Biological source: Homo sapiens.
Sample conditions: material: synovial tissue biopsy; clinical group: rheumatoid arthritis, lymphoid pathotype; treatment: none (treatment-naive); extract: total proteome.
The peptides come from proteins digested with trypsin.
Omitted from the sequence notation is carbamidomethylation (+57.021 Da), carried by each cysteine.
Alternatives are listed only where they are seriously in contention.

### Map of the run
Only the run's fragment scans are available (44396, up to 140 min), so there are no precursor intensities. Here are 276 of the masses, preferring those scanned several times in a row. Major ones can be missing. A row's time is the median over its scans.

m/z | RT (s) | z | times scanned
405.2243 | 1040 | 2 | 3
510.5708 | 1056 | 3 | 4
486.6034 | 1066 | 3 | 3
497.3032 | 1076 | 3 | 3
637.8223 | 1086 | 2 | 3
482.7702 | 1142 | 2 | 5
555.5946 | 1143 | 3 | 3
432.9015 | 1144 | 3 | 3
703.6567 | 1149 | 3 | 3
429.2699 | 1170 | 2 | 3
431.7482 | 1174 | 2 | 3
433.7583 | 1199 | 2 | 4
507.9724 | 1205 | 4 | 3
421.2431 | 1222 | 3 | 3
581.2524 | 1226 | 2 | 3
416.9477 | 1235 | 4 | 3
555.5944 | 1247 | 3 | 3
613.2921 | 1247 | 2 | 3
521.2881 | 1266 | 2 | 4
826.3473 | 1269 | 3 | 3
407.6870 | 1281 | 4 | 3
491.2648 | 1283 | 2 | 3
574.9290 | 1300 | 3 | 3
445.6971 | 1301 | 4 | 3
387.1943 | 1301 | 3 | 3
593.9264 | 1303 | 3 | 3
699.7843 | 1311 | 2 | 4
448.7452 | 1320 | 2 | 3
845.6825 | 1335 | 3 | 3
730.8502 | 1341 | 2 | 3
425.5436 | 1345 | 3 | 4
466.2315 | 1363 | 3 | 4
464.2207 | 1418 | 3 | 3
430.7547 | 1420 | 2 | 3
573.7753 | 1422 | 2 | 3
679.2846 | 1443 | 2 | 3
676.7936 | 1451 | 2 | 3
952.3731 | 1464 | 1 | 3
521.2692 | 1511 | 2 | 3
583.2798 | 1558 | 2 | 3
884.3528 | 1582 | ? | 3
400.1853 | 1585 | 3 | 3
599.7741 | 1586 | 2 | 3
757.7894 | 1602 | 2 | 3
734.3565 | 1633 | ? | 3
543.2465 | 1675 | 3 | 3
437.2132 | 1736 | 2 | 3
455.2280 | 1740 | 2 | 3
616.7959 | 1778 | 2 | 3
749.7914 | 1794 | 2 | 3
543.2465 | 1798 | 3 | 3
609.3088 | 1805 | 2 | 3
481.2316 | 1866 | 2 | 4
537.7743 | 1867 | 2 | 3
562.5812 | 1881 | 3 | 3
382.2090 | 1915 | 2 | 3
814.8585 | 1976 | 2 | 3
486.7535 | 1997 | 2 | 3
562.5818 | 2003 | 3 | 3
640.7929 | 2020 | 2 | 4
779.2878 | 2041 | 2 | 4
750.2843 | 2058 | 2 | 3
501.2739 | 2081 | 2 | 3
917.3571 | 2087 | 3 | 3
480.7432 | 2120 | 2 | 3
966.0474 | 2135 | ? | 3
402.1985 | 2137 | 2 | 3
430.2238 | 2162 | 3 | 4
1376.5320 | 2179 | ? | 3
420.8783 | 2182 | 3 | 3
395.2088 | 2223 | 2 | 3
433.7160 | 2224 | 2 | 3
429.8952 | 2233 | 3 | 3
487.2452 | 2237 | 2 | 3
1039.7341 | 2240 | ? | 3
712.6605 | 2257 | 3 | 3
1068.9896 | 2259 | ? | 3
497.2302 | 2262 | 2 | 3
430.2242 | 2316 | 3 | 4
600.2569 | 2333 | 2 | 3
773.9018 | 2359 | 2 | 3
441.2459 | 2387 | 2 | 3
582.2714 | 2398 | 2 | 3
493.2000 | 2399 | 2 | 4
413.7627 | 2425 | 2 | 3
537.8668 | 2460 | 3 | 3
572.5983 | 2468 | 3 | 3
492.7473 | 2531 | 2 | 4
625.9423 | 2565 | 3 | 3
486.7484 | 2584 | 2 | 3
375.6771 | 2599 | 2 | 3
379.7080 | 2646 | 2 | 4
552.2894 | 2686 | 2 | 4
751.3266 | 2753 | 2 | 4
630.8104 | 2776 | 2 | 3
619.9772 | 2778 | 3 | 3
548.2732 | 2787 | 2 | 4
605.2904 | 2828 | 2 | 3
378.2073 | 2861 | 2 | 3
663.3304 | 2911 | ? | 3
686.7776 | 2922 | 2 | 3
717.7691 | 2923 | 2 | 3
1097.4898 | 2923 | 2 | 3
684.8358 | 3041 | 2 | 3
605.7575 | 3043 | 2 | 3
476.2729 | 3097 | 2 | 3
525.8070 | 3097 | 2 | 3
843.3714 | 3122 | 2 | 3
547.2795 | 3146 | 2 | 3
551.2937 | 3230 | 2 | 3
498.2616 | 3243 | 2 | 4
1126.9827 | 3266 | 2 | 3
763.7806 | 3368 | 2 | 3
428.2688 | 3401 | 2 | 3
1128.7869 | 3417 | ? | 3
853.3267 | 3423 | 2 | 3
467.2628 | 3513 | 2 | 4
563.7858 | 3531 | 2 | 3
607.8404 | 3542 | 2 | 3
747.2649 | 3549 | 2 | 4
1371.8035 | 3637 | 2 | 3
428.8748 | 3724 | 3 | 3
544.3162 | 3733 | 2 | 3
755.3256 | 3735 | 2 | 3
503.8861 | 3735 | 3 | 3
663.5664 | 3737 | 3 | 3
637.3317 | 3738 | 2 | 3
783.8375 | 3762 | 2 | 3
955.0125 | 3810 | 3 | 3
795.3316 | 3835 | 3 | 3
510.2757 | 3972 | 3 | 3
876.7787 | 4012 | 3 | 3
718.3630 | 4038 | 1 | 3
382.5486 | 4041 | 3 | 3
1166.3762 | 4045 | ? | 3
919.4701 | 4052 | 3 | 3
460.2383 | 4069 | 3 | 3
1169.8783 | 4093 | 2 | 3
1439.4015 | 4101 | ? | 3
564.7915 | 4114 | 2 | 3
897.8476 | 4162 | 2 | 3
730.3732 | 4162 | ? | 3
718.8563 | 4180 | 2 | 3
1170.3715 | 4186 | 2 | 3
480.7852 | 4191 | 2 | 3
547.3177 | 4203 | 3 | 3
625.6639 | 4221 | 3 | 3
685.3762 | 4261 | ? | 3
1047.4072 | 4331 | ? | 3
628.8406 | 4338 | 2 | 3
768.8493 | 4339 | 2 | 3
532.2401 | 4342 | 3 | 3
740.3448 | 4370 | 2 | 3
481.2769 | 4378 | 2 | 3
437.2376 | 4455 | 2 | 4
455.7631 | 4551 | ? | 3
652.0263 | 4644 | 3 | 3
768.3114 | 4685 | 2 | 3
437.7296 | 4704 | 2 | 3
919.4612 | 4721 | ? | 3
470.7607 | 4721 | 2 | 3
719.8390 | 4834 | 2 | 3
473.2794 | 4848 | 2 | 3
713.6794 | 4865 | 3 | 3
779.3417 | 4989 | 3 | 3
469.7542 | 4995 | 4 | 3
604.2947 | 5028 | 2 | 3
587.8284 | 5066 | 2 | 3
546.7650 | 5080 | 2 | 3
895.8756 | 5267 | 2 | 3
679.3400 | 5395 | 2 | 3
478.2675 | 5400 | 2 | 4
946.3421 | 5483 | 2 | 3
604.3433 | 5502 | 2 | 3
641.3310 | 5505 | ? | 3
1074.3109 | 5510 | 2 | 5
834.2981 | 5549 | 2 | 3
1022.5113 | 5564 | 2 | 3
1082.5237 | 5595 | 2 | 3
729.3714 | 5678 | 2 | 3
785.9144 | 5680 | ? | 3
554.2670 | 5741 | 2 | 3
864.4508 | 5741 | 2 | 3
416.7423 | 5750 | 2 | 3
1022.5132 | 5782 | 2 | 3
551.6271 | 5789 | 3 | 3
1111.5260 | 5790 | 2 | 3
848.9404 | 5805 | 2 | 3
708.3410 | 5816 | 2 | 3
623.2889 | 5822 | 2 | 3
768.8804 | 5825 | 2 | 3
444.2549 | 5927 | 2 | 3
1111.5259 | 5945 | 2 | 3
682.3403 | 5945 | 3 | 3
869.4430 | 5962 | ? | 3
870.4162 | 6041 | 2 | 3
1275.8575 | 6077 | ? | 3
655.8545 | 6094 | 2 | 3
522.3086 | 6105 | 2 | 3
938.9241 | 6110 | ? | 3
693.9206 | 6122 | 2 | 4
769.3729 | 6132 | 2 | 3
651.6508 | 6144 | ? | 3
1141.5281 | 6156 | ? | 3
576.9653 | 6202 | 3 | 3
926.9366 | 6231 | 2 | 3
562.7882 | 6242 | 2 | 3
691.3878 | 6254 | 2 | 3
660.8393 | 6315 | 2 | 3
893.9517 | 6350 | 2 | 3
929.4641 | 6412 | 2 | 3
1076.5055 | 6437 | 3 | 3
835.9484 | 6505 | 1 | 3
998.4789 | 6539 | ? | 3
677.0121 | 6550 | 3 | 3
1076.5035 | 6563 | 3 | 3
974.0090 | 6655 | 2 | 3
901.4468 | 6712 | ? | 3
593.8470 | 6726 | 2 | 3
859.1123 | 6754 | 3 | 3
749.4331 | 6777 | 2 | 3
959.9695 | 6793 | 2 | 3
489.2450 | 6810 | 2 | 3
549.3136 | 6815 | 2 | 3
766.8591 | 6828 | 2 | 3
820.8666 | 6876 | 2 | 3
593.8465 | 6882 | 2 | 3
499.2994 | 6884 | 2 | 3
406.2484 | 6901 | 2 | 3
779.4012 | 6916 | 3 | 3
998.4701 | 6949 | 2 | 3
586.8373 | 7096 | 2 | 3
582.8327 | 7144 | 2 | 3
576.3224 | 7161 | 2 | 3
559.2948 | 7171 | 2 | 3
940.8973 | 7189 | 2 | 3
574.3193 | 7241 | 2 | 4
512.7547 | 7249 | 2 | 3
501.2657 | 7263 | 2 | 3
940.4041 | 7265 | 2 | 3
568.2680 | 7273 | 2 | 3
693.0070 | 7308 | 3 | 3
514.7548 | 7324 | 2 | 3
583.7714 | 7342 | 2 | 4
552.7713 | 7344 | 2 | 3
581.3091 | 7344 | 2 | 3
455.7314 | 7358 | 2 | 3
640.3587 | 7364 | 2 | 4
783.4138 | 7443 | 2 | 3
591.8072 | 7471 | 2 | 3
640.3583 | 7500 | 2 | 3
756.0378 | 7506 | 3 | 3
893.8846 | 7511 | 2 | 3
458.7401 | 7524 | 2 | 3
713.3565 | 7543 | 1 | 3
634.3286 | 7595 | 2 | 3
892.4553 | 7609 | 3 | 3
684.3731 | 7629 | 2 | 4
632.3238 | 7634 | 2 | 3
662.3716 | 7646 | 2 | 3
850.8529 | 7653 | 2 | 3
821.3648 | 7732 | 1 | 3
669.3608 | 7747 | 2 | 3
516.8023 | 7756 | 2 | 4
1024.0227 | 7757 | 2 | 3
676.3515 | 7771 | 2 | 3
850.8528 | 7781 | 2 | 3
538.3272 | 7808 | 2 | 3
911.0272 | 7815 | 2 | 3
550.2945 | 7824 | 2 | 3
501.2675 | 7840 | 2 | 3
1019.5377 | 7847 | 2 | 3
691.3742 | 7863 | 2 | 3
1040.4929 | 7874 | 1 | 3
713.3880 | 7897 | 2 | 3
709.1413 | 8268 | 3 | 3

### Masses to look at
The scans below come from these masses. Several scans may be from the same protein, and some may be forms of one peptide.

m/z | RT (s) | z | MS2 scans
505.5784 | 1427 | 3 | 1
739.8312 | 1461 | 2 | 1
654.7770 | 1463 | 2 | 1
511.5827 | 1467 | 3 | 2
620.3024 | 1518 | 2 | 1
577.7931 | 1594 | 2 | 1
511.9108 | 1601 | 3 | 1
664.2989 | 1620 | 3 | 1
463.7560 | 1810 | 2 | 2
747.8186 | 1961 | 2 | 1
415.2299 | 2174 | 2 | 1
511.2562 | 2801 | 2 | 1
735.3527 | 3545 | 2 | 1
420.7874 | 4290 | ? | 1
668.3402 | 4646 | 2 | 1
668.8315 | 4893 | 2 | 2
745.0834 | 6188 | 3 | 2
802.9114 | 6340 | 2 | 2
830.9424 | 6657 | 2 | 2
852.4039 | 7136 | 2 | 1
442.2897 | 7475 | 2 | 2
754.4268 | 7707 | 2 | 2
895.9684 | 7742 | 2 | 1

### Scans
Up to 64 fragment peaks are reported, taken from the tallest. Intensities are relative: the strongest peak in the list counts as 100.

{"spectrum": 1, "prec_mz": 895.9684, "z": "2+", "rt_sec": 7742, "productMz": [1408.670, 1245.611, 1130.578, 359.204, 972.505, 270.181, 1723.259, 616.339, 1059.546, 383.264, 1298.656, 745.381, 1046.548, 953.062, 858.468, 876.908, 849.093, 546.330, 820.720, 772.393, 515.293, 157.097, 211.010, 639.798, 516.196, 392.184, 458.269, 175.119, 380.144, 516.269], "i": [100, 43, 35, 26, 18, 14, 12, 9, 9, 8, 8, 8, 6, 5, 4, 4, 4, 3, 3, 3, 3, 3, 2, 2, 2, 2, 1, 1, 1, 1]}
Best candidate: (+43.01)-LLIYDASNLETGVPSR
Confidence in the match: fairly confident
Alternative assignments: nothing close
Protein: Immunoglobulin kappa variable 1-33 (IGKV1-33, P01594)
Peaks accounted for: 175.119 (y1+ +R), 359.204 (y3+ +PS), 458.269 (y4+ +V), 515.293 (y5+ +G), 616.339 (y6+ +T), 745.381 (y7+ +E), 858.468 (y8+ +L), 972.505 (y9+ +N), 1059.546 (y10+ +S), 1130.578 (y11+ +A), 1245.611 (y12+ +D), 1408.670 (y13+ +Y), 157.097 (b1+ +(+43.01)-L), 270.181 (b2+ +L), 383.264 (b3+ +I), 546.330 (b4+ +Y), 1046.548 (b9+), 392.184 (internal-IYD)

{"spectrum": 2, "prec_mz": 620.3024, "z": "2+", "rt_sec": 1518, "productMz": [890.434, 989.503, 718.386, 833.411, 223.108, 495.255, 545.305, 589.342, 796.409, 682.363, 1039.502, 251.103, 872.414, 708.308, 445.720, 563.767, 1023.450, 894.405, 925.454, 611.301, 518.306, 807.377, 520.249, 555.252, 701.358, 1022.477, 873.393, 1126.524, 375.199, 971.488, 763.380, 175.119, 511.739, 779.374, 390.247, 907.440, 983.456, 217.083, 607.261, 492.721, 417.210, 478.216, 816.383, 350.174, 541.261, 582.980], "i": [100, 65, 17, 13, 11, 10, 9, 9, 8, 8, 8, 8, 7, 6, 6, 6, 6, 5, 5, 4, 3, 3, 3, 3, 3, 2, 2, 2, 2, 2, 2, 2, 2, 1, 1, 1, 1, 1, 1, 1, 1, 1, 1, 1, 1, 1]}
Best candidate: SYVGDEAQSKR
Confidence in the match: confident
Alternative assignments: nothing close
Protein: Actin, cytoplasmic 1 (ACTB, P60709) (or a close relative)
Peaks accounted for: 175.119 (y1+ +R), 390.247 (y3+ +SK), 518.306 (y4+ +Q), 589.342 (y5+ +A), 718.386 (y6+ +E), 833.411 (y7+ +D), 417.210 (y7++), 890.434 (y8+ +G), 445.720 (y8++), 989.503 (y9+ +V), 495.255 (y9++), 251.103 (b2+ +SY), 350.174 (b3+ +V), 701.358 (y6-NH3+), 816.383 (y7-NH3+), 971.488 (y9-H2O+), 223.108 (a2+), 611.301 (precursor-H2O++)

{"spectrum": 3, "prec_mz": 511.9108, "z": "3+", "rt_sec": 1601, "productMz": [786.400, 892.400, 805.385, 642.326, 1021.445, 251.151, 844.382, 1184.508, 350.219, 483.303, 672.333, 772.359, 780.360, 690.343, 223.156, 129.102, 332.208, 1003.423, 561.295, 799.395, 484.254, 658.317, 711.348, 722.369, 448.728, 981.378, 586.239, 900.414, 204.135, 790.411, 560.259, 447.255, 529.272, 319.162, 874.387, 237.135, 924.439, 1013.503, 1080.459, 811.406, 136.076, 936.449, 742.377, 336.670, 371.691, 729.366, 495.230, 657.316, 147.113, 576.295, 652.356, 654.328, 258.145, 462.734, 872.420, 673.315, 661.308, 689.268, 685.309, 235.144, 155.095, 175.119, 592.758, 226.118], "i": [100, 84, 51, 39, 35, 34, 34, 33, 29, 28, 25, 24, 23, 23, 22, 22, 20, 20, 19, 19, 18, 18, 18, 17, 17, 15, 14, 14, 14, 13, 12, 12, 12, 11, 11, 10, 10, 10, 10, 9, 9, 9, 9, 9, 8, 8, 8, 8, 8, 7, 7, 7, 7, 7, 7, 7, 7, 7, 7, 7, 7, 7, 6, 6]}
Best candidate: HLVYESDQ(+0.98)NKDGK
Confidence in the match: leaning
Alternative assignments: HLVYESDQN(+0.98)KDGK - doubtful
Protein: Calumenin (CALU, O43852)
Peaks accounted for (top candidate): 147.113 (y1+ +K), 204.135 (y2+ +G), 319.162 (y3+ +D), 447.255 (y4+ +K), 561.295 (y5+ +N), 690.343 (y6+ +Q(+0.98)), 892.400 (y8+ +SD), 1021.445 (y9+ +E), 1184.508 (y10+ +Y), 592.758 (y10++), 251.151 (b2+ +HL), 350.219 (b3+ +V), 642.326 (b5+ +YE), 844.382 (b7+ +SD), 129.102 (y1-H2O+), 672.333 (y6-H2O+), 673.315 (y6-NH3+), 336.670 (y6-H2O++), 874.387 (y8-H2O+), 332.208 (b3-H2O+), 711.348 (b6-H2O+), 685.309 (b12-H2O++), 223.156 (a2+), 136.076 (immonium Y)

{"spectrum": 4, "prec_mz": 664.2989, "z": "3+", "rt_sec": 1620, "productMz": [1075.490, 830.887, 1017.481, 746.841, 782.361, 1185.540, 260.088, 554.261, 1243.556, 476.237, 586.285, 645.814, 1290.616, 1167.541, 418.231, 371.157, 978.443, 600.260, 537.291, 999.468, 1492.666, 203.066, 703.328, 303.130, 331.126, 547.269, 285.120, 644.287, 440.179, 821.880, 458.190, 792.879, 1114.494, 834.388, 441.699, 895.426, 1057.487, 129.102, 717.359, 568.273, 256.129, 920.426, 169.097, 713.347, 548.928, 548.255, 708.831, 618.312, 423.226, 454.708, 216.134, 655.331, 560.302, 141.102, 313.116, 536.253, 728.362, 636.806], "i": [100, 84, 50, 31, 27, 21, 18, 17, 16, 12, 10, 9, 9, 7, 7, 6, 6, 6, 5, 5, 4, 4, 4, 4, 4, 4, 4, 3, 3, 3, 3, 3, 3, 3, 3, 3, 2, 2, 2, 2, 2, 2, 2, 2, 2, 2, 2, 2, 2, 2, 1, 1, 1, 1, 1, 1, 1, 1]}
Best candidate: unassigned

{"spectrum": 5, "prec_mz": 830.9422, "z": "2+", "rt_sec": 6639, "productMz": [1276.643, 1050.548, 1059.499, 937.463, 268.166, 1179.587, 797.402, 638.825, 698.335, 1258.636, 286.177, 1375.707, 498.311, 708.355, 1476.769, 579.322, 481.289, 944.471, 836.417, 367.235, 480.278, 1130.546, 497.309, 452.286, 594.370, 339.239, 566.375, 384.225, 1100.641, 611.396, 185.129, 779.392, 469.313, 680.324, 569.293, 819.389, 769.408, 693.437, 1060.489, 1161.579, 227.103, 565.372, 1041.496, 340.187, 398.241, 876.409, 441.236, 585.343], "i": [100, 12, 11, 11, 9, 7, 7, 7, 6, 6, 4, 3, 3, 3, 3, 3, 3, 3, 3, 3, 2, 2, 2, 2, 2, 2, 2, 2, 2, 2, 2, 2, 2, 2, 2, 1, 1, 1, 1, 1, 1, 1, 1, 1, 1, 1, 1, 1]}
Best candidate: ALTVPELTQQ(+0.98)VFDAK
Confidence in the match: fairly confident
Alternative assignments: nothing close
Protein: Tubulin beta chain (TUBB, P07437)
Peaks accounted for: 708.355 (y6+), 836.417 (y7+ +Q), 937.463 (y8+ +T), 1050.548 (y9+ +L), 1179.587 (y10+ +E), 1276.643 (y11+ +P), 638.825 (y11++), 1375.707 (y12+ +V), 1476.769 (y13+ +T), 185.129 (b2+ +AL), 286.177 (b3+ +T), 819.389 (y7-NH3+), 1161.579 (y10-H2O+), 1258.636 (y11-H2O+), 268.166 (b3-H2O+), 367.235 (b4-H2O+), 227.103 (internal-PE), 340.187 (internal-PEL), 441.236 (internal-PELT), 569.293 (internal-PELTQ), 698.335 (internal-PELTQQ(+0.98))

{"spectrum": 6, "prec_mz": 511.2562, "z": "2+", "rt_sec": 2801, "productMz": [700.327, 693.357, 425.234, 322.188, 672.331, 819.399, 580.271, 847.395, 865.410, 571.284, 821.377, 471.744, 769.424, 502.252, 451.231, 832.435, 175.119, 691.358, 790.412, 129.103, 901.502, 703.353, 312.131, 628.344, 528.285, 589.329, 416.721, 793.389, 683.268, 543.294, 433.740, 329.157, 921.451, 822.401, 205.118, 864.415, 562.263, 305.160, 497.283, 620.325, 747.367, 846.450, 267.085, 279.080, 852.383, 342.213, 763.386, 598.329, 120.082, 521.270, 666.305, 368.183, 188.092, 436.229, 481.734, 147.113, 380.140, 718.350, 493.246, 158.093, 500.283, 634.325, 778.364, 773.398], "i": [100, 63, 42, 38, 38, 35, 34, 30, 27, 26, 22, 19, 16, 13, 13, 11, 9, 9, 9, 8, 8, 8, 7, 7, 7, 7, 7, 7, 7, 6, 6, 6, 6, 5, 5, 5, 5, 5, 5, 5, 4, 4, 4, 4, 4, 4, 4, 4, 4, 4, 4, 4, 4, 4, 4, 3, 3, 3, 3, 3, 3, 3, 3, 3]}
Best candidate: GDRLEEFR
Confidence in the match: confident
Alternative assignments: nothing close
Protein: Peroxiredoxin-4 (PRDX4, Q13162)
Peaks accounted for: 175.119 (y1+ +R), 322.188 (y2+ +F), 451.231 (y3+ +E), 580.271 (y4+ +E), 693.357 (y5+ +L), 425.234 (y6++ +R), 329.157 (b3+ +GDR), 571.284 (b5+ +LE), 700.327 (b6+ +E), 847.395 (b7+ +F), 158.093 (y1-NH3+), 305.160 (y2-NH3+), 562.263 (y4-H2O+), 832.435 (y6-NH3+), 416.721 (y6-NH3++), 312.131 (b3-NH3+), 672.331 (a6+), 819.399 (a7+), 502.252 (precursor-H2O++), 120.082 (immonium F)

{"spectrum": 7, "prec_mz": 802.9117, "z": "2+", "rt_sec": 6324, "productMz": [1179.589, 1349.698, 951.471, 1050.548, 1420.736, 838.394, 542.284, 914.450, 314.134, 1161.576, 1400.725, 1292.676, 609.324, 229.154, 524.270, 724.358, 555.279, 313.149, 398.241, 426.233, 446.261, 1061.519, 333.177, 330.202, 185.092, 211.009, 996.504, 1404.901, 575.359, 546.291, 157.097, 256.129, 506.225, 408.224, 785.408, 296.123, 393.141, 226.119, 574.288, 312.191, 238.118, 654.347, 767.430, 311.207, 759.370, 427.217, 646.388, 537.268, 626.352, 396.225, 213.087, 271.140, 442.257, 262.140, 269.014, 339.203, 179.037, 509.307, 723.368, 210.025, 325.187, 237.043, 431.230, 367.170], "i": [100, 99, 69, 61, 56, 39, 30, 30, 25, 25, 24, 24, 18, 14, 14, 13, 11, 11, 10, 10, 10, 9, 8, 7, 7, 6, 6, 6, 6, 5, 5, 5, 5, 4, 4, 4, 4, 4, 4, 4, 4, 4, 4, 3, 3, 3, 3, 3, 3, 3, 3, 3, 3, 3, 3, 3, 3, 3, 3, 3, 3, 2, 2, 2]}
Best candidate: SPAGLQ(+0.98)VLNDYLADK
Confidence in the match: confident
Alternative assignments: nothing close
Protein: Elongation factor 1-beta (EEF1B2, P24534)
Peaks accounted for: 262.140 (y2+ +DK), 333.177 (y3+ +A), 446.261 (y4+ +L), 609.324 (y5+ +Y), 724.358 (y6+ +D), 838.394 (y7+ +N), 951.471 (y8+ +L), 1050.548 (y9+ +V), 1179.589 (y10+ +Q(+0.98)), 1292.676 (y11+ +L), 1349.698 (y12+ +G), 1420.736 (y13+ +A), 185.092 (b2+ +SP), 256.129 (b3+ +A), 313.149 (b4+ +G), 426.233 (b5+ +L), 555.279 (b6+ +Q(+0.98)), 654.347 (b7+ +V), 767.430 (b8+ +L), 996.504 (b10+ +ND), 1161.576 (y10-H2O+), 238.118 (b3-H2O+), 408.224 (b5-H2O+), 537.268 (b6-H2O+), 157.097 (a2+), 398.241 (a5+), 626.352 (a7+), 226.119 (internal-PAG), 339.203 (internal-PAGL), 393.141 (internal-NDY), 506.225 (internal-LNDY)

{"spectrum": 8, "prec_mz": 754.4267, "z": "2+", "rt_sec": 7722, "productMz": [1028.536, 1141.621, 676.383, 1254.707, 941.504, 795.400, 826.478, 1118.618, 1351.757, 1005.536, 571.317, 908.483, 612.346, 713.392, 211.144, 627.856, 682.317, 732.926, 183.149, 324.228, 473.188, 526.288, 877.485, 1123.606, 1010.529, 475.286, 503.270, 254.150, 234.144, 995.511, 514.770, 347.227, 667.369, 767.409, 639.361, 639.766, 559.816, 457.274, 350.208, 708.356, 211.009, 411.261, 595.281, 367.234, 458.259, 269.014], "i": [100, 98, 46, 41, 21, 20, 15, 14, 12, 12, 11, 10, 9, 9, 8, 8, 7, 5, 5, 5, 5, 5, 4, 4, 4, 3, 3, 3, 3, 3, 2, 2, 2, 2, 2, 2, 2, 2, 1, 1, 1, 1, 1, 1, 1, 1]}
Best candidate: (+43.01)-IPLLSDLTHQISK
Confidence in the match: leaning
Alternative assignments: nothing close
Protein: Peroxiredoxin-4 (PRDX4, Q13162), if the peptide is right
Peaks accounted for: 234.144 (y2+ +SK), 347.227 (y3+ +I), 475.286 (y4+ +Q), 612.346 (y5+ +H), 713.392 (y6+ +T), 826.478 (y7+ +L), 941.504 (y8+ +D), 1028.536 (y9+ +S), 514.770 (y9++), 1141.621 (y10+ +L), 571.317 (y10++), 1254.707 (y11+ +L), 627.856 (y11++), 1351.757 (y12+ +P), 676.383 (y12++), 254.150 (b2+ +(+43.01)-IP), 367.234 (b3+ +L), 457.274 (y4-H2O+), 458.259 (y4-NH3+), 1010.529 (y9-H2O+), 1123.606 (y10-H2O+), 183.149 (internal-PL-CO), 211.144 (internal-PL), 324.228 (internal-PLL), 411.261 (internal-PLLS), 526.288 (internal-PLLSD)

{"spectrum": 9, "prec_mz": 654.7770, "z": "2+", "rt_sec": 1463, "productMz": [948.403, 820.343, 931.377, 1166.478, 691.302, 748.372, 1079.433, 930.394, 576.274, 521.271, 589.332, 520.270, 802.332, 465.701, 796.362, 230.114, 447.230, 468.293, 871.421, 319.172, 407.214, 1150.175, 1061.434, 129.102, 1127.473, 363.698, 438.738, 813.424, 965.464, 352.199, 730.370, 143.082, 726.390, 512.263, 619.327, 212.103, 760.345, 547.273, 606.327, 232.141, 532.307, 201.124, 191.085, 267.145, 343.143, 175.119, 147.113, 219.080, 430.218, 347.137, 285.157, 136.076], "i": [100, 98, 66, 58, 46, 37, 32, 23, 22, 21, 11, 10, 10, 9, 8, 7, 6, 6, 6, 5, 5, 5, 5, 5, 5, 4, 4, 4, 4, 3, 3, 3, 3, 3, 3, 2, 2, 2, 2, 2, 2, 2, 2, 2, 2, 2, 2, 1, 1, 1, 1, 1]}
Best candidate: AASMQEDEQSGR
Confidence in the match: confident
Alternative assignments: nothing close
Protein: Vesicle-trafficking protein SEC22b (SEC22B, O75396)
Peaks accounted for: 175.119 (y1+ +R), 232.141 (y2+ +G), 319.172 (y3+ +S), 447.230 (y4+ +Q), 576.274 (y5+ +E), 691.302 (y6+ +D), 820.343 (y7+ +E), 948.403 (y8+ +Q), 1079.433 (y9+ +M), 1166.478 (y10+ +S), 143.082 (b2+ +AA), 230.114 (b3+ +S), 802.332 (y7-H2O+), 930.394 (y8-H2O+), 931.377 (y8-NH3+), 465.701 (y8-H2O++), 1061.434 (y9-H2O+), 212.103 (b3-H2O+), 343.143 (b4-H2O+), 191.085 (internal-SM-CO), 219.080 (internal-SM), 347.137 (internal-SMQ)

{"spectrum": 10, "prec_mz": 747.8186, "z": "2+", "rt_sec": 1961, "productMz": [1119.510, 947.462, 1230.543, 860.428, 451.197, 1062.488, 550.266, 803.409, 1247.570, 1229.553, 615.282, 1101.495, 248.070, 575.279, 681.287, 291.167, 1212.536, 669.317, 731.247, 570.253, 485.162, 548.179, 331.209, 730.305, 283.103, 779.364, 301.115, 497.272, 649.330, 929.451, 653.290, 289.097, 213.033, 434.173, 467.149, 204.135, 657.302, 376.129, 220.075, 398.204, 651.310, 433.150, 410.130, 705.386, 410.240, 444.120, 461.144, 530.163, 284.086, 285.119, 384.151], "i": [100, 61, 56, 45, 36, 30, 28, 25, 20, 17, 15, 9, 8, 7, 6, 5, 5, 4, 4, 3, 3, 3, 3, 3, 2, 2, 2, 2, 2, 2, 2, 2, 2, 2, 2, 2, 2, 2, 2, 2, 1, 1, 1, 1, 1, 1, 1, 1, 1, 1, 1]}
Best candidate: SCQGDSGGPVVCSGK
Confidence in the match: confident
Alternative assignments: nothing close
Protein: Serine protease 1 (PRSS1, P00760, Bos taurus), a common contaminant
Peaks accounted for: 204.135 (y2+ +GK), 291.167 (y3+ +S), 451.197 (y4+ +C), 550.266 (y5+ +V), 649.330 (y6+ +V), 803.409 (y8+ +GP), 860.428 (y9+ +G), 947.462 (y10+ +S), 1062.488 (y11+ +D), 1119.510 (y12+ +G), 1247.570 (y13+ +Q), 248.070 (b2+ +SC), 376.129 (b3+ +Q), 433.150 (b4+ +G), 548.179 (b5+ +D), 434.173 (y4-NH3+), 929.451 (y10-H2O+), 1101.495 (y12-H2O+), 1229.553 (y13-H2O+), 1230.543 (y13-NH3+), 615.282 (y13-H2O++), 530.163 (b5-H2O+), 731.247 (b8-H2O+), 220.075 (a2+), 289.097 (internal-CQ), 301.115 (internal-QGD), 461.144 (internal-CQGD)

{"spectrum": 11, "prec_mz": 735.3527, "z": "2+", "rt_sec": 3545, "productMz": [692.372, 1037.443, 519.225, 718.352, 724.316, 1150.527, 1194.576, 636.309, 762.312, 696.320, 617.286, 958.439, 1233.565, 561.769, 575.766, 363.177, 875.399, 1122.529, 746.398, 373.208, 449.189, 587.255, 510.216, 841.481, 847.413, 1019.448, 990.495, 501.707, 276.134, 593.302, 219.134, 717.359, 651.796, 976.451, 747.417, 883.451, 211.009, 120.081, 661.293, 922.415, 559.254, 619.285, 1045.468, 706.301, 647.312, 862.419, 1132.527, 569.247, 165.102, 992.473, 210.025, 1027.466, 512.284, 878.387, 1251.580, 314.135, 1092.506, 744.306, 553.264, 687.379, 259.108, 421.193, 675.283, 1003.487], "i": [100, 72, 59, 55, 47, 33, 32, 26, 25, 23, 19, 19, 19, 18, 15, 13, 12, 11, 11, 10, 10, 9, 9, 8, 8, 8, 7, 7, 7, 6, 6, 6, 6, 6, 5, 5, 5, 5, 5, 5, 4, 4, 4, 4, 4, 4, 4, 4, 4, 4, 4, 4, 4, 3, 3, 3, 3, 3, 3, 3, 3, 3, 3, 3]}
Best candidate: FQSSHHPTDITSL
Confidence in the match: confident
Alternative assignments: nothing close
Protein: Endoplasmin (HSP90B1, P14625)
Peaks accounted for: 219.134 (y2+ +SL), 746.398 (y7+), 883.451 (y8+ +H), 1194.576 (y11+ +SSH), 276.134 (b2+ +FQ), 587.255 (b5+ +SSH), 724.316 (b6+ +H), 922.415 (b8+ +PT), 1037.443 (b9+ +D), 519.225 (b9++), 1150.527 (b10+ +I), 575.766 (b10++), 1251.580 (b11+ +T), 259.108 (b2-NH3+), 569.247 (b5-H2O+), 706.301 (b6-H2O+), 510.216 (b9-H2O++), 1233.565 (b11-H2O+), 617.286 (b11-H2O++), 661.293 (b12-NH3++), 696.320 (a6+), 1122.529 (a10+), 314.135 (internal-PTD), 449.189 (internal-SSHH), 120.081 (immonium F)

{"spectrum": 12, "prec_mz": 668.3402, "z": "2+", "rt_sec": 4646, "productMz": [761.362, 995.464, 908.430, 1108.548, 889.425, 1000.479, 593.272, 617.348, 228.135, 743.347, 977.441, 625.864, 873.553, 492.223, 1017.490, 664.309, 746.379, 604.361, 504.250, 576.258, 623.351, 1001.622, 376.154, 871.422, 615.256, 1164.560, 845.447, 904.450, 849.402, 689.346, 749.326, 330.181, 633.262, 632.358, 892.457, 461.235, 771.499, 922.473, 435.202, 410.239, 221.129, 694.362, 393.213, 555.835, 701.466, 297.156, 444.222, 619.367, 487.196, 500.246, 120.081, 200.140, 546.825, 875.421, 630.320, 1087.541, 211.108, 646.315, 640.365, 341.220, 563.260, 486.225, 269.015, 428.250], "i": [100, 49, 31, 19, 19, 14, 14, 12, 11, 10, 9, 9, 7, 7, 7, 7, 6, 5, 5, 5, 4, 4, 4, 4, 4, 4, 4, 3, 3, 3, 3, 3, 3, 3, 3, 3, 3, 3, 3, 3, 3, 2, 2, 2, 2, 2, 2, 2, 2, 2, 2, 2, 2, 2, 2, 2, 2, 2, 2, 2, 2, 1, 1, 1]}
Best candidate: LNISFPATGCQK
Confidence in the match: confident
Alternative assignments: nothing close
Protein: Small ribosomal subunit protein eS6 (RPS6, P62753)
Peaks accounted for: 435.202 (y3+ +CQK), 492.223 (y4+ +G), 593.272 (y5+ +T), 664.309 (y6+ +A), 761.362 (y7+ +P), 908.430 (y8+ +F), 995.464 (y9+ +S), 1108.548 (y10+ +I), 228.135 (b2+ +LN), 341.220 (b3+ +I), 428.250 (b4+ +S), 743.347 (y7-H2O+), 211.108 (b2-NH3+), 410.239 (b4-H2O+), 200.140 (a2+), 487.196 (internal-PATGC), 615.256 (internal-PATGCQ), 120.081 (immonium F)
Apparently also in the isolation window: TAFQEALDAAGDK (2+, m/z 668.82): 461.235 (y5+), 689.346 (y7+), 889.425 (y9+), 1017.490 (y10+), 1164.560 (y11+)

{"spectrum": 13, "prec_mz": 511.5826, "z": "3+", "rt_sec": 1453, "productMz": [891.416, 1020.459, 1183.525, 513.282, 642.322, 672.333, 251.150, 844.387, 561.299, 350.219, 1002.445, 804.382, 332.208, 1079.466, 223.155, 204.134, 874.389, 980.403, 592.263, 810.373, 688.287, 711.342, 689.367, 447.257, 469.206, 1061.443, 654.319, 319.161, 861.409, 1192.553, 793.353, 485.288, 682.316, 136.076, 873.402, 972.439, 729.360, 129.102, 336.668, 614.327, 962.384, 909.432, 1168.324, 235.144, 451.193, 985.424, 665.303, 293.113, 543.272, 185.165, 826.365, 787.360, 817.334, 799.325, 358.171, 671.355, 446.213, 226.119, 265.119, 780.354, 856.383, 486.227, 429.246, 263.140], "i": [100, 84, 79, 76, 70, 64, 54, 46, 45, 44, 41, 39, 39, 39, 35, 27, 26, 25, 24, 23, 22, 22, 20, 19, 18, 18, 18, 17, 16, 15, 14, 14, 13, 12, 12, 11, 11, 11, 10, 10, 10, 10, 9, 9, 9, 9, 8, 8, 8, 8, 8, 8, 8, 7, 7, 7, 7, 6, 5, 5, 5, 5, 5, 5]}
Best candidate: HLVYESDQNKDGK
Confidence in the match: confident
Alternative assignments: nothing close
Protein: Calumenin (CALU, O43852)
Peaks accounted for: 204.134 (y2+ +GK), 319.161 (y3+ +D), 447.257 (y4+ +K), 561.299 (y5+ +N), 689.367 (y6+ +Q), 804.382 (y7+ +D), 891.416 (y8+ +S), 446.213 (y8++), 1020.459 (y9+ +E), 1183.525 (y10+ +Y), 592.263 (y10++), 251.150 (b2+ +HL), 350.219 (b3+ +V), 513.282 (b4+ +Y), 642.322 (b5+ +E), 729.360 (b6+ +S), 844.387 (b7+ +D), 972.439 (b8+ +Q), 665.303 (b11++ +NKD), 129.102 (y1-H2O+), 429.246 (y4-H2O+), 671.355 (y6-H2O+), 672.333 (y6-NH3+), 336.668 (y6-NH3++), 787.360 (y7-NH3+), 873.402 (y8-H2O+), 874.389 (y8-NH3+), 1002.445 (y9-H2O+), 332.208 (b3-H2O+), 711.342 (b6-H2O+), 826.365 (b7-H2O+), 223.155 (a2+), 485.288 (a4+), 614.327 (a5+), 235.144 (internal-VY-CO), 263.140 (internal-VY), 265.119 (internal-YE-CO), 293.113 (internal-YE), 358.171 (internal-NKD), 136.076 (immonium Y)

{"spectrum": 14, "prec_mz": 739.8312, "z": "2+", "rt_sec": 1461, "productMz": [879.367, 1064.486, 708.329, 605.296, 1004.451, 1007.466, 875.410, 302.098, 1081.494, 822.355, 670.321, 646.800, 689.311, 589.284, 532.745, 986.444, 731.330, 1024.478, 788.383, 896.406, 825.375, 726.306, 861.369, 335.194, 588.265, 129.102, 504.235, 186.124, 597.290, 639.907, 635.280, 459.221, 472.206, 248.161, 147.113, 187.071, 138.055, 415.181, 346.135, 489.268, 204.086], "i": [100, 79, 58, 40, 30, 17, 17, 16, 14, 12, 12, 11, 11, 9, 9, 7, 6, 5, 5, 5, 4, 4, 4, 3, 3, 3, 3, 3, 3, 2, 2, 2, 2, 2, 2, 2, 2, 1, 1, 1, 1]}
Best candidate: not identified

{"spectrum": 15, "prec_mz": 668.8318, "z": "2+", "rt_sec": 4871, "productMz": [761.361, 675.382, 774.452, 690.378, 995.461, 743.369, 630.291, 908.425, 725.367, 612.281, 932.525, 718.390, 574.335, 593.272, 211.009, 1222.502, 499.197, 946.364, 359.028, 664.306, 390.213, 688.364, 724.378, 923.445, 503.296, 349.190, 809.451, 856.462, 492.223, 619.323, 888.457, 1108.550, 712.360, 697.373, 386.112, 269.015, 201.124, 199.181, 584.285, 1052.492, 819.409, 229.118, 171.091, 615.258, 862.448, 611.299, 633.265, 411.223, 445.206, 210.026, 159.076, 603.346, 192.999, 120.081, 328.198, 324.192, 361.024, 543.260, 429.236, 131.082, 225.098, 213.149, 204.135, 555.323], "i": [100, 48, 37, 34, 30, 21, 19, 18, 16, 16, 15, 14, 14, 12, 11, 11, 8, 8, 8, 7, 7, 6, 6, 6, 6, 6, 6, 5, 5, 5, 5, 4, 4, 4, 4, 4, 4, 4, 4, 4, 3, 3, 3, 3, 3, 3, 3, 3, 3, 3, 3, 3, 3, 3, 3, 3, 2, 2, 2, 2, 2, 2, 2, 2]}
Compared with scan 12, the neutral mass is about 0.98 Da heavier. Recurring here: that scan's y4+, y5+, y6+, y7+, y8+, y9+ and y10+. Moved by the same mass: that scan's b2+ to 229.118, b4+ to 429.236.
Best candidate: LN(+0.98)ISFPATGCQK
Confidence in the match: confident
Alternative assignments: nothing close
Protein: Small ribosomal subunit protein eS6 (RPS6, P62753)
Peaks accounted for: 492.223 (y4+), 593.272 (y5+ +T), 664.306 (y6+ +A), 761.361 (y7+ +P), 908.425 (y8+ +F), 995.461 (y9+ +S), 1108.550 (y10+ +I), 612.281 (y11++ +N(+0.98)), 229.118 (b2+ +LN(+0.98)), 429.236 (b4+ +IS), 324.192 (b3-H2O+), 411.223 (b4-H2O+), 201.124 (a2+), 615.258 (internal-PATGCQ), 120.081 (immonium F)

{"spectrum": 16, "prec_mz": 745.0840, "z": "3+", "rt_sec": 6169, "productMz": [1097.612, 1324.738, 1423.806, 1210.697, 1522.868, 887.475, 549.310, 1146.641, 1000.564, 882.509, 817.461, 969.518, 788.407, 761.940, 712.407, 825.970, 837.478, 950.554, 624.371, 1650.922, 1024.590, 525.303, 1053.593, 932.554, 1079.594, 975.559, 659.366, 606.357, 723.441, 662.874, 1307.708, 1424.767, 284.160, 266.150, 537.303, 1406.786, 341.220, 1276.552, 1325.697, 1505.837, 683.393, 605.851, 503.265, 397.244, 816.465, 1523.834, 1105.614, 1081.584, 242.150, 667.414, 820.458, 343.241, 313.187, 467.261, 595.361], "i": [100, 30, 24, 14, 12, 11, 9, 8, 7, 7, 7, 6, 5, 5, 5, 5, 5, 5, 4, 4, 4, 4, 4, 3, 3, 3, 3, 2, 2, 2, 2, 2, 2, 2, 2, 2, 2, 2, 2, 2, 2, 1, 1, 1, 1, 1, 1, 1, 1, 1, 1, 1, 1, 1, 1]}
Best candidate: GQ(+0.98)PSVLQVVNLPIVERPVCK
Confidence in the match: fairly confident
Alternative assignments: nothing close
Protein: Prothrombin (F2, P00734)
Peaks accounted for: 503.265 (y4+), 659.366 (y5+ +R), 788.407 (y6+ +E), 887.475 (y7+ +V), 1000.564 (y8+ +I), 1097.612 (y9+ +P), 549.310 (y9++), 1210.697 (y10+ +L), 605.851 (y10++), 1324.738 (y11+ +N), 662.874 (y11++), 1423.806 (y12+ +V), 712.407 (y12++), 1522.868 (y13+ +V), 761.940 (y13++), 1650.922 (y14+ +Q), 825.970 (y14++), 882.509 (y15++ +L), 975.559 (y17++ +SV), 1079.594 (y9-H2O+), 1307.708 (y11-NH3+), 1406.786 (y12-NH3+), 1505.837 (y13-NH3+), 817.461 (y14-NH3++), 242.150 (internal-LQ), 266.150 (internal-PSV-H2O), 284.160 (internal-PSV), 313.187 (internal-VVN), 341.220 (internal-VLQ), 397.244 (internal-PSVL), 525.303 (internal-PSVLQ), 624.371 (internal-PSVLQV), 606.357 (y10++ M+1)

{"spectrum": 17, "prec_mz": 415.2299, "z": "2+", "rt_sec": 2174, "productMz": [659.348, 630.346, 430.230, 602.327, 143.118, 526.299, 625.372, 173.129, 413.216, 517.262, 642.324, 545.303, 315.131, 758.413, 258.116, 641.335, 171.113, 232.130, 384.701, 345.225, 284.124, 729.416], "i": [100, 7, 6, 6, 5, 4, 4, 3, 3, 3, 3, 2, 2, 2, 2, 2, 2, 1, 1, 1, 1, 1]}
Best candidate: (+42.01)-KGQEGIR
Confidence in the match: leaning
Alternative assignments: AVNANGVGK - doubtful
Protein: Putative uncharacterized protein NTM-AS1 (NTM-AS1, Q6ZSK4), if the peptide is right
Peaks accounted for (top candidate): 345.225 (y3+ +GIR), 602.327 (y5+ +QE), 659.348 (y6+ +G), 171.113 (b1+ +(+42.01)-K), 641.335 (y6-H2O+), 642.324 (y6-NH3+), 143.118 (a1+), 315.131 (internal-GQE)

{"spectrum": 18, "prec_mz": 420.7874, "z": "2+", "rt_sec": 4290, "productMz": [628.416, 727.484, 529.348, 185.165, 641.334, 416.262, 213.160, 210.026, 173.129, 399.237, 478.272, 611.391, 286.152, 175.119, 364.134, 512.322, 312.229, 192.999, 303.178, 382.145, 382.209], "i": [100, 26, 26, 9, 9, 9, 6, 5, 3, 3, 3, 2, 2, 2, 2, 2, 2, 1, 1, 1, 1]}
Best candidate: IVVLLQR
Confidence in the match: confident
Alternative assignments: nothing close
Protein: Proteasome activator complex subunit 1 (PSME1, Q06323)
Peaks accounted for: 175.119 (y1+ +R), 303.178 (y2+ +Q), 416.262 (y3+ +L), 529.348 (y4+ +L), 628.416 (y5+ +V), 727.484 (y6+ +V), 213.160 (b2+ +IV), 312.229 (b3+ +V), 286.152 (y2-NH3+), 399.237 (y3-NH3+), 512.322 (y4-NH3+), 611.391 (y5-NH3+), 185.165 (a2+)

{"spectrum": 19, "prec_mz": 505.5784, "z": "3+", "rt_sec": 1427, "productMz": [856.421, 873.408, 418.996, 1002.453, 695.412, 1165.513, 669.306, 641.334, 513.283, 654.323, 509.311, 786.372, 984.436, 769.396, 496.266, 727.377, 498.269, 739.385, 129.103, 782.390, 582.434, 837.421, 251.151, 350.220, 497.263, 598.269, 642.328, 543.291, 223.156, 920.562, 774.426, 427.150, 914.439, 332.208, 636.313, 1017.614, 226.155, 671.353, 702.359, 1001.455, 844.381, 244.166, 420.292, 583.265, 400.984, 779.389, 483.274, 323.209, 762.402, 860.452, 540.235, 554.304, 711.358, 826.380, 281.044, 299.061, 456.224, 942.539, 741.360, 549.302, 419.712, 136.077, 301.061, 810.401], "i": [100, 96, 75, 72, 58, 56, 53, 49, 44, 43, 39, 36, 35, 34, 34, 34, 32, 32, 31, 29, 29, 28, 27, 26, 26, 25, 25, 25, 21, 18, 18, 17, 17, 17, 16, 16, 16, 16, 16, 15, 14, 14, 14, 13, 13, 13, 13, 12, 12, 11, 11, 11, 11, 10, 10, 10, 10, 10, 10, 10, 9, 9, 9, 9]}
Against scan 13, this peptide measures about 18.01 Da lighter. Recurring here: that scan's b2+, b3+, b4+, b5+ and b7+. Shifted by that mass: scan 13's y5+ to 543.291, y6+ to 671.353, y7+ to 786.372, y8+ to 873.408, y9+ to 1002.453.
Best candidate: HLVYESDQNKD(-18.01)GK
Confidence in the match: leaning
Alternative assignments: nothing close
Protein: Calumenin (CALU, O43852), if the peptide is right
Peaks accounted for: 543.291 (y5+), 671.353 (y6+ +Q), 786.372 (y7+ +D), 873.408 (y8+ +S), 1002.453 (y9+ +E), 1165.513 (y10+ +Y), 583.265 (y10++), 251.151 (b2+ +HL), 350.220 (b3+ +V), 513.283 (b4+ +Y), 642.328 (b5+ +E), 844.381 (b7+ +SD), 129.103 (y1-H2O+), 654.323 (y6-NH3+), 984.436 (y9-H2O+), 332.208 (b3-H2O+), 826.380 (b7-H2O+), 223.156 (a2+), 136.077 (immonium Y)

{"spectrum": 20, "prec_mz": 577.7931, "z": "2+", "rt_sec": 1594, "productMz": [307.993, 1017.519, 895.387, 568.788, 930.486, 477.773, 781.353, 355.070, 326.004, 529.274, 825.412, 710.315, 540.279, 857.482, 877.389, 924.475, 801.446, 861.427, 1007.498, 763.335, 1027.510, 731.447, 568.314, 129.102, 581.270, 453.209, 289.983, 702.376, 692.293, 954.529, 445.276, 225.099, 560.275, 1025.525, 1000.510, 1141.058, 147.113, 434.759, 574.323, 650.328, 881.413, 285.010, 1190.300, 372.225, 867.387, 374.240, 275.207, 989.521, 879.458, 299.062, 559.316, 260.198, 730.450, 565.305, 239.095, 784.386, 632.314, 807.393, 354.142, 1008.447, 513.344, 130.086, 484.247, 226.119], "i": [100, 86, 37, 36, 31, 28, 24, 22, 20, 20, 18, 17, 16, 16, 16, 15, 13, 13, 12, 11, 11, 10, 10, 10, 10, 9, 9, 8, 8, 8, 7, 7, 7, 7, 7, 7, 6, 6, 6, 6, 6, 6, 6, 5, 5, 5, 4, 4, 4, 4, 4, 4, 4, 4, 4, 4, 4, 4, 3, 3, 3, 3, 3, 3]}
Best candidate: HSEVQQ(+0.98)ANLK
Confidence in the match: confident
Alternative assignments: nothing close
Protein: Coatomer subunit beta' (COPB2, P35606)
Peaks accounted for: 147.113 (y1+ +K), 260.198 (y2+ +L), 374.240 (y3+ +N), 445.276 (y4+ +A), 574.323 (y5+ +Q(+0.98)), 702.376 (y6+ +Q), 801.446 (y7+ +V), 930.486 (y8+ +E), 1017.519 (y9+ +S), 225.099 (b2+ +HS), 354.142 (b3+ +E), 453.209 (b4+ +V), 581.270 (b5+ +Q), 710.315 (b6+ +Q(+0.98)), 781.353 (b7+ +A), 895.387 (b8+ +N), 129.102 (y1-H2O+), 130.086 (y1-NH3+), 1000.510 (y9-NH3+), 692.293 (b6-H2O+), 763.335 (b7-H2O+), 877.389 (b8-H2O+), 568.788 (precursor-H2O++)

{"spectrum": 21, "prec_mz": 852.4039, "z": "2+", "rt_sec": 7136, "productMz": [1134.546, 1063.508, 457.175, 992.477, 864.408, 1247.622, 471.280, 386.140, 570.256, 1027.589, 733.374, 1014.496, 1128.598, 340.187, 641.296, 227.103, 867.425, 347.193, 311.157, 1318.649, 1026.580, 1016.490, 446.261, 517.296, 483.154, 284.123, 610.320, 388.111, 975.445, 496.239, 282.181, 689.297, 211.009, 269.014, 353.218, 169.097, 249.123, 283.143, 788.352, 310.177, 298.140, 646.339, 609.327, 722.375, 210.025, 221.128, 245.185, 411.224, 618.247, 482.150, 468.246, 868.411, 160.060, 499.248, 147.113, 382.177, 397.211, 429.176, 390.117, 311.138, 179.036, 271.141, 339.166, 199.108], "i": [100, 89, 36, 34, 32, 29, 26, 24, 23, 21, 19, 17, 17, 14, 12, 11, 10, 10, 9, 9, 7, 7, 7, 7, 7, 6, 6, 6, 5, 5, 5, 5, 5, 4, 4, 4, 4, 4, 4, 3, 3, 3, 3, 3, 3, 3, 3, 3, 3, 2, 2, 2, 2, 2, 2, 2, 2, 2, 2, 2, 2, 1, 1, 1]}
Best candidate: (+42.01)-MDPALAAQMSEAVAEK
Confidence in the match: confident
Alternative assignments: nothing close
Protein: StAR-related lipid transfer protein 5 (STARD5, Q9NSY2)
Peaks accounted for: 147.113 (y1+ +K), 347.193 (y3+ +AE), 446.261 (y4+ +V), 517.296 (y5+ +A), 646.339 (y6+ +E), 733.374 (y7+ +S), 864.408 (y8+ +M), 992.477 (y9+ +Q), 1063.508 (y10+ +A), 1134.546 (y11+ +A), 1247.622 (y12+ +L), 1318.649 (y13+ +A), 386.140 (b3+ +(+42.01)-MDP), 457.175 (b4+ +A), 570.256 (b5+ +L), 641.296 (b6+ +A), 975.445 (y9-NH3+), 429.176 (a4+), 169.097 (internal-PA), 271.141 (internal-AAQ), 282.181 (internal-PAL), 284.123 (internal-DPA), 353.218 (internal-PALA)

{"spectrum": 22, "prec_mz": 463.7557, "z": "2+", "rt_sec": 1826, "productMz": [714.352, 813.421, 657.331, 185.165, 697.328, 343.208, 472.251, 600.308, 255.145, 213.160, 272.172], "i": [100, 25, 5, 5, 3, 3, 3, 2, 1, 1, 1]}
Best candidate: IVGGQEAPR
Confidence in the match: confident
Alternative assignments: nothing close
Protein: Tryptase beta-2 (TPSB2, P20231) (or a close relative)
Peaks accounted for: 272.172 (y2+ +PR), 343.208 (y3+ +A), 472.251 (y4+ +E), 600.308 (y5+ +Q), 657.331 (y6+ +G), 714.352 (y7+ +G), 813.421 (y8+ +V), 213.160 (b2+ +IV), 255.145 (y2-NH3+), 697.328 (y7-NH3+), 185.165 (a2+)

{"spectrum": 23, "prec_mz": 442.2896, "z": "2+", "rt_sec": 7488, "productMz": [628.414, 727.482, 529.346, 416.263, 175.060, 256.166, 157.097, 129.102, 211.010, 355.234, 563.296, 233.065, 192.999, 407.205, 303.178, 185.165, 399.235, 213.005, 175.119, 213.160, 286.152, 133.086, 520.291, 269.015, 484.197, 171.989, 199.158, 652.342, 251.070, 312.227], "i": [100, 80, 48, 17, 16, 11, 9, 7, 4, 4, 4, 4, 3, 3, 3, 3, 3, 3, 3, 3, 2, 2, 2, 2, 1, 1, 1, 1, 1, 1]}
Compared with scan 18, the neutral mass is about 43.00 Da heavier. Recurring here: that scan's y1+, y2+, y3+, y4+, y5+ and y6+. Moved by the same mass: scan 18's b2+ to 256.166, b3+ to 355.234.
Best candidate: (+43.01)-IVVLLQR
Confidence in the match: fairly confident
Alternative assignments: nothing close
Protein: Proteasome activator complex subunit 1 (PSME1, Q06323)
Peaks accounted for: 175.119 (y1+ +R), 303.178 (y2+ +Q), 416.263 (y3+ +L), 529.346 (y4+ +L), 628.414 (y5+ +V), 727.482 (y6+ +V), 157.097 (b1+ +(+43.01)-I), 256.166 (b2+ +V), 355.234 (b3+ +V), 286.152 (y2-NH3+), 399.235 (y3-NH3+), 129.102 (a1+), 185.165 (internal-VL-CO), 213.160 (internal-VL), 312.227 (internal-VVL)

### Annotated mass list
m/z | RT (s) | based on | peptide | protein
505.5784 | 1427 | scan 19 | HLVYESDQNKD(-18.01)GK (uncertain) | CALU, if the peptide is right
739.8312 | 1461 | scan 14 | unlabelled | -
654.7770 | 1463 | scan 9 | AASMQEDEQSGR | SEC22B
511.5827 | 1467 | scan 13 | HLVYESDQNKDGK | CALU
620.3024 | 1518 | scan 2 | SYVGDEAQSKR | ACTB (or a close relative)
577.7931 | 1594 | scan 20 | HSEVQQ(+0.98)ANLK | COPB2
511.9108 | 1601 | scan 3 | HLVYESDQ(+0.98)NKDGK (site uncertain) | CALU
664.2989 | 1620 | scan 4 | unlabelled | -
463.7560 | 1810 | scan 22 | IVGGQEAPR | TPSB2 (or a close relative)
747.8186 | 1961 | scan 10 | SCQGDSGGPVVCSGK | PRSS1 of Bos taurus, a contaminant
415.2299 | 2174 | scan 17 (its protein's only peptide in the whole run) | (+42.01)-KGQEGIR (uncertain) | NTM-AS1, if the peptide is right (rests on one peptide)
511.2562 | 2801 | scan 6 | GDRLEEFR | PRDX4
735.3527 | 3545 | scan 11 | FQSSHHPTDITSL | HSP90B1
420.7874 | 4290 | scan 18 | IVVLLQR | PSME1
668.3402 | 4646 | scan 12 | LNISFPATGCQK | RPS6
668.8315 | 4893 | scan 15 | LN(+0.98)ISFPATGCQK | RPS6
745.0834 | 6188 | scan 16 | GQ(+0.98)PSVLQVVNLPIVERPVCK | F2
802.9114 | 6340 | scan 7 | SPAGLQ(+0.98)VLNDYLADK | EEF1B2
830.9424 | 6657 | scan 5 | ALTVPELTQQ(+0.98)VFDAK | TUBB
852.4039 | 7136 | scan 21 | (+42.01)-MDPALAAQMSEAVAEK | STARD5
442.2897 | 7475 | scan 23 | (+43.01)-IVVLLQR | PSME1
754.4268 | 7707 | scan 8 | (+43.01)-IPLLSDLTHQISK (uncertain) | PRDX4, if the peptide is right
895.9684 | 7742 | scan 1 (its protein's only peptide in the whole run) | (+43.01)-LLIYDASNLETGVPSR | IGKV1-33 (rests on one peptide)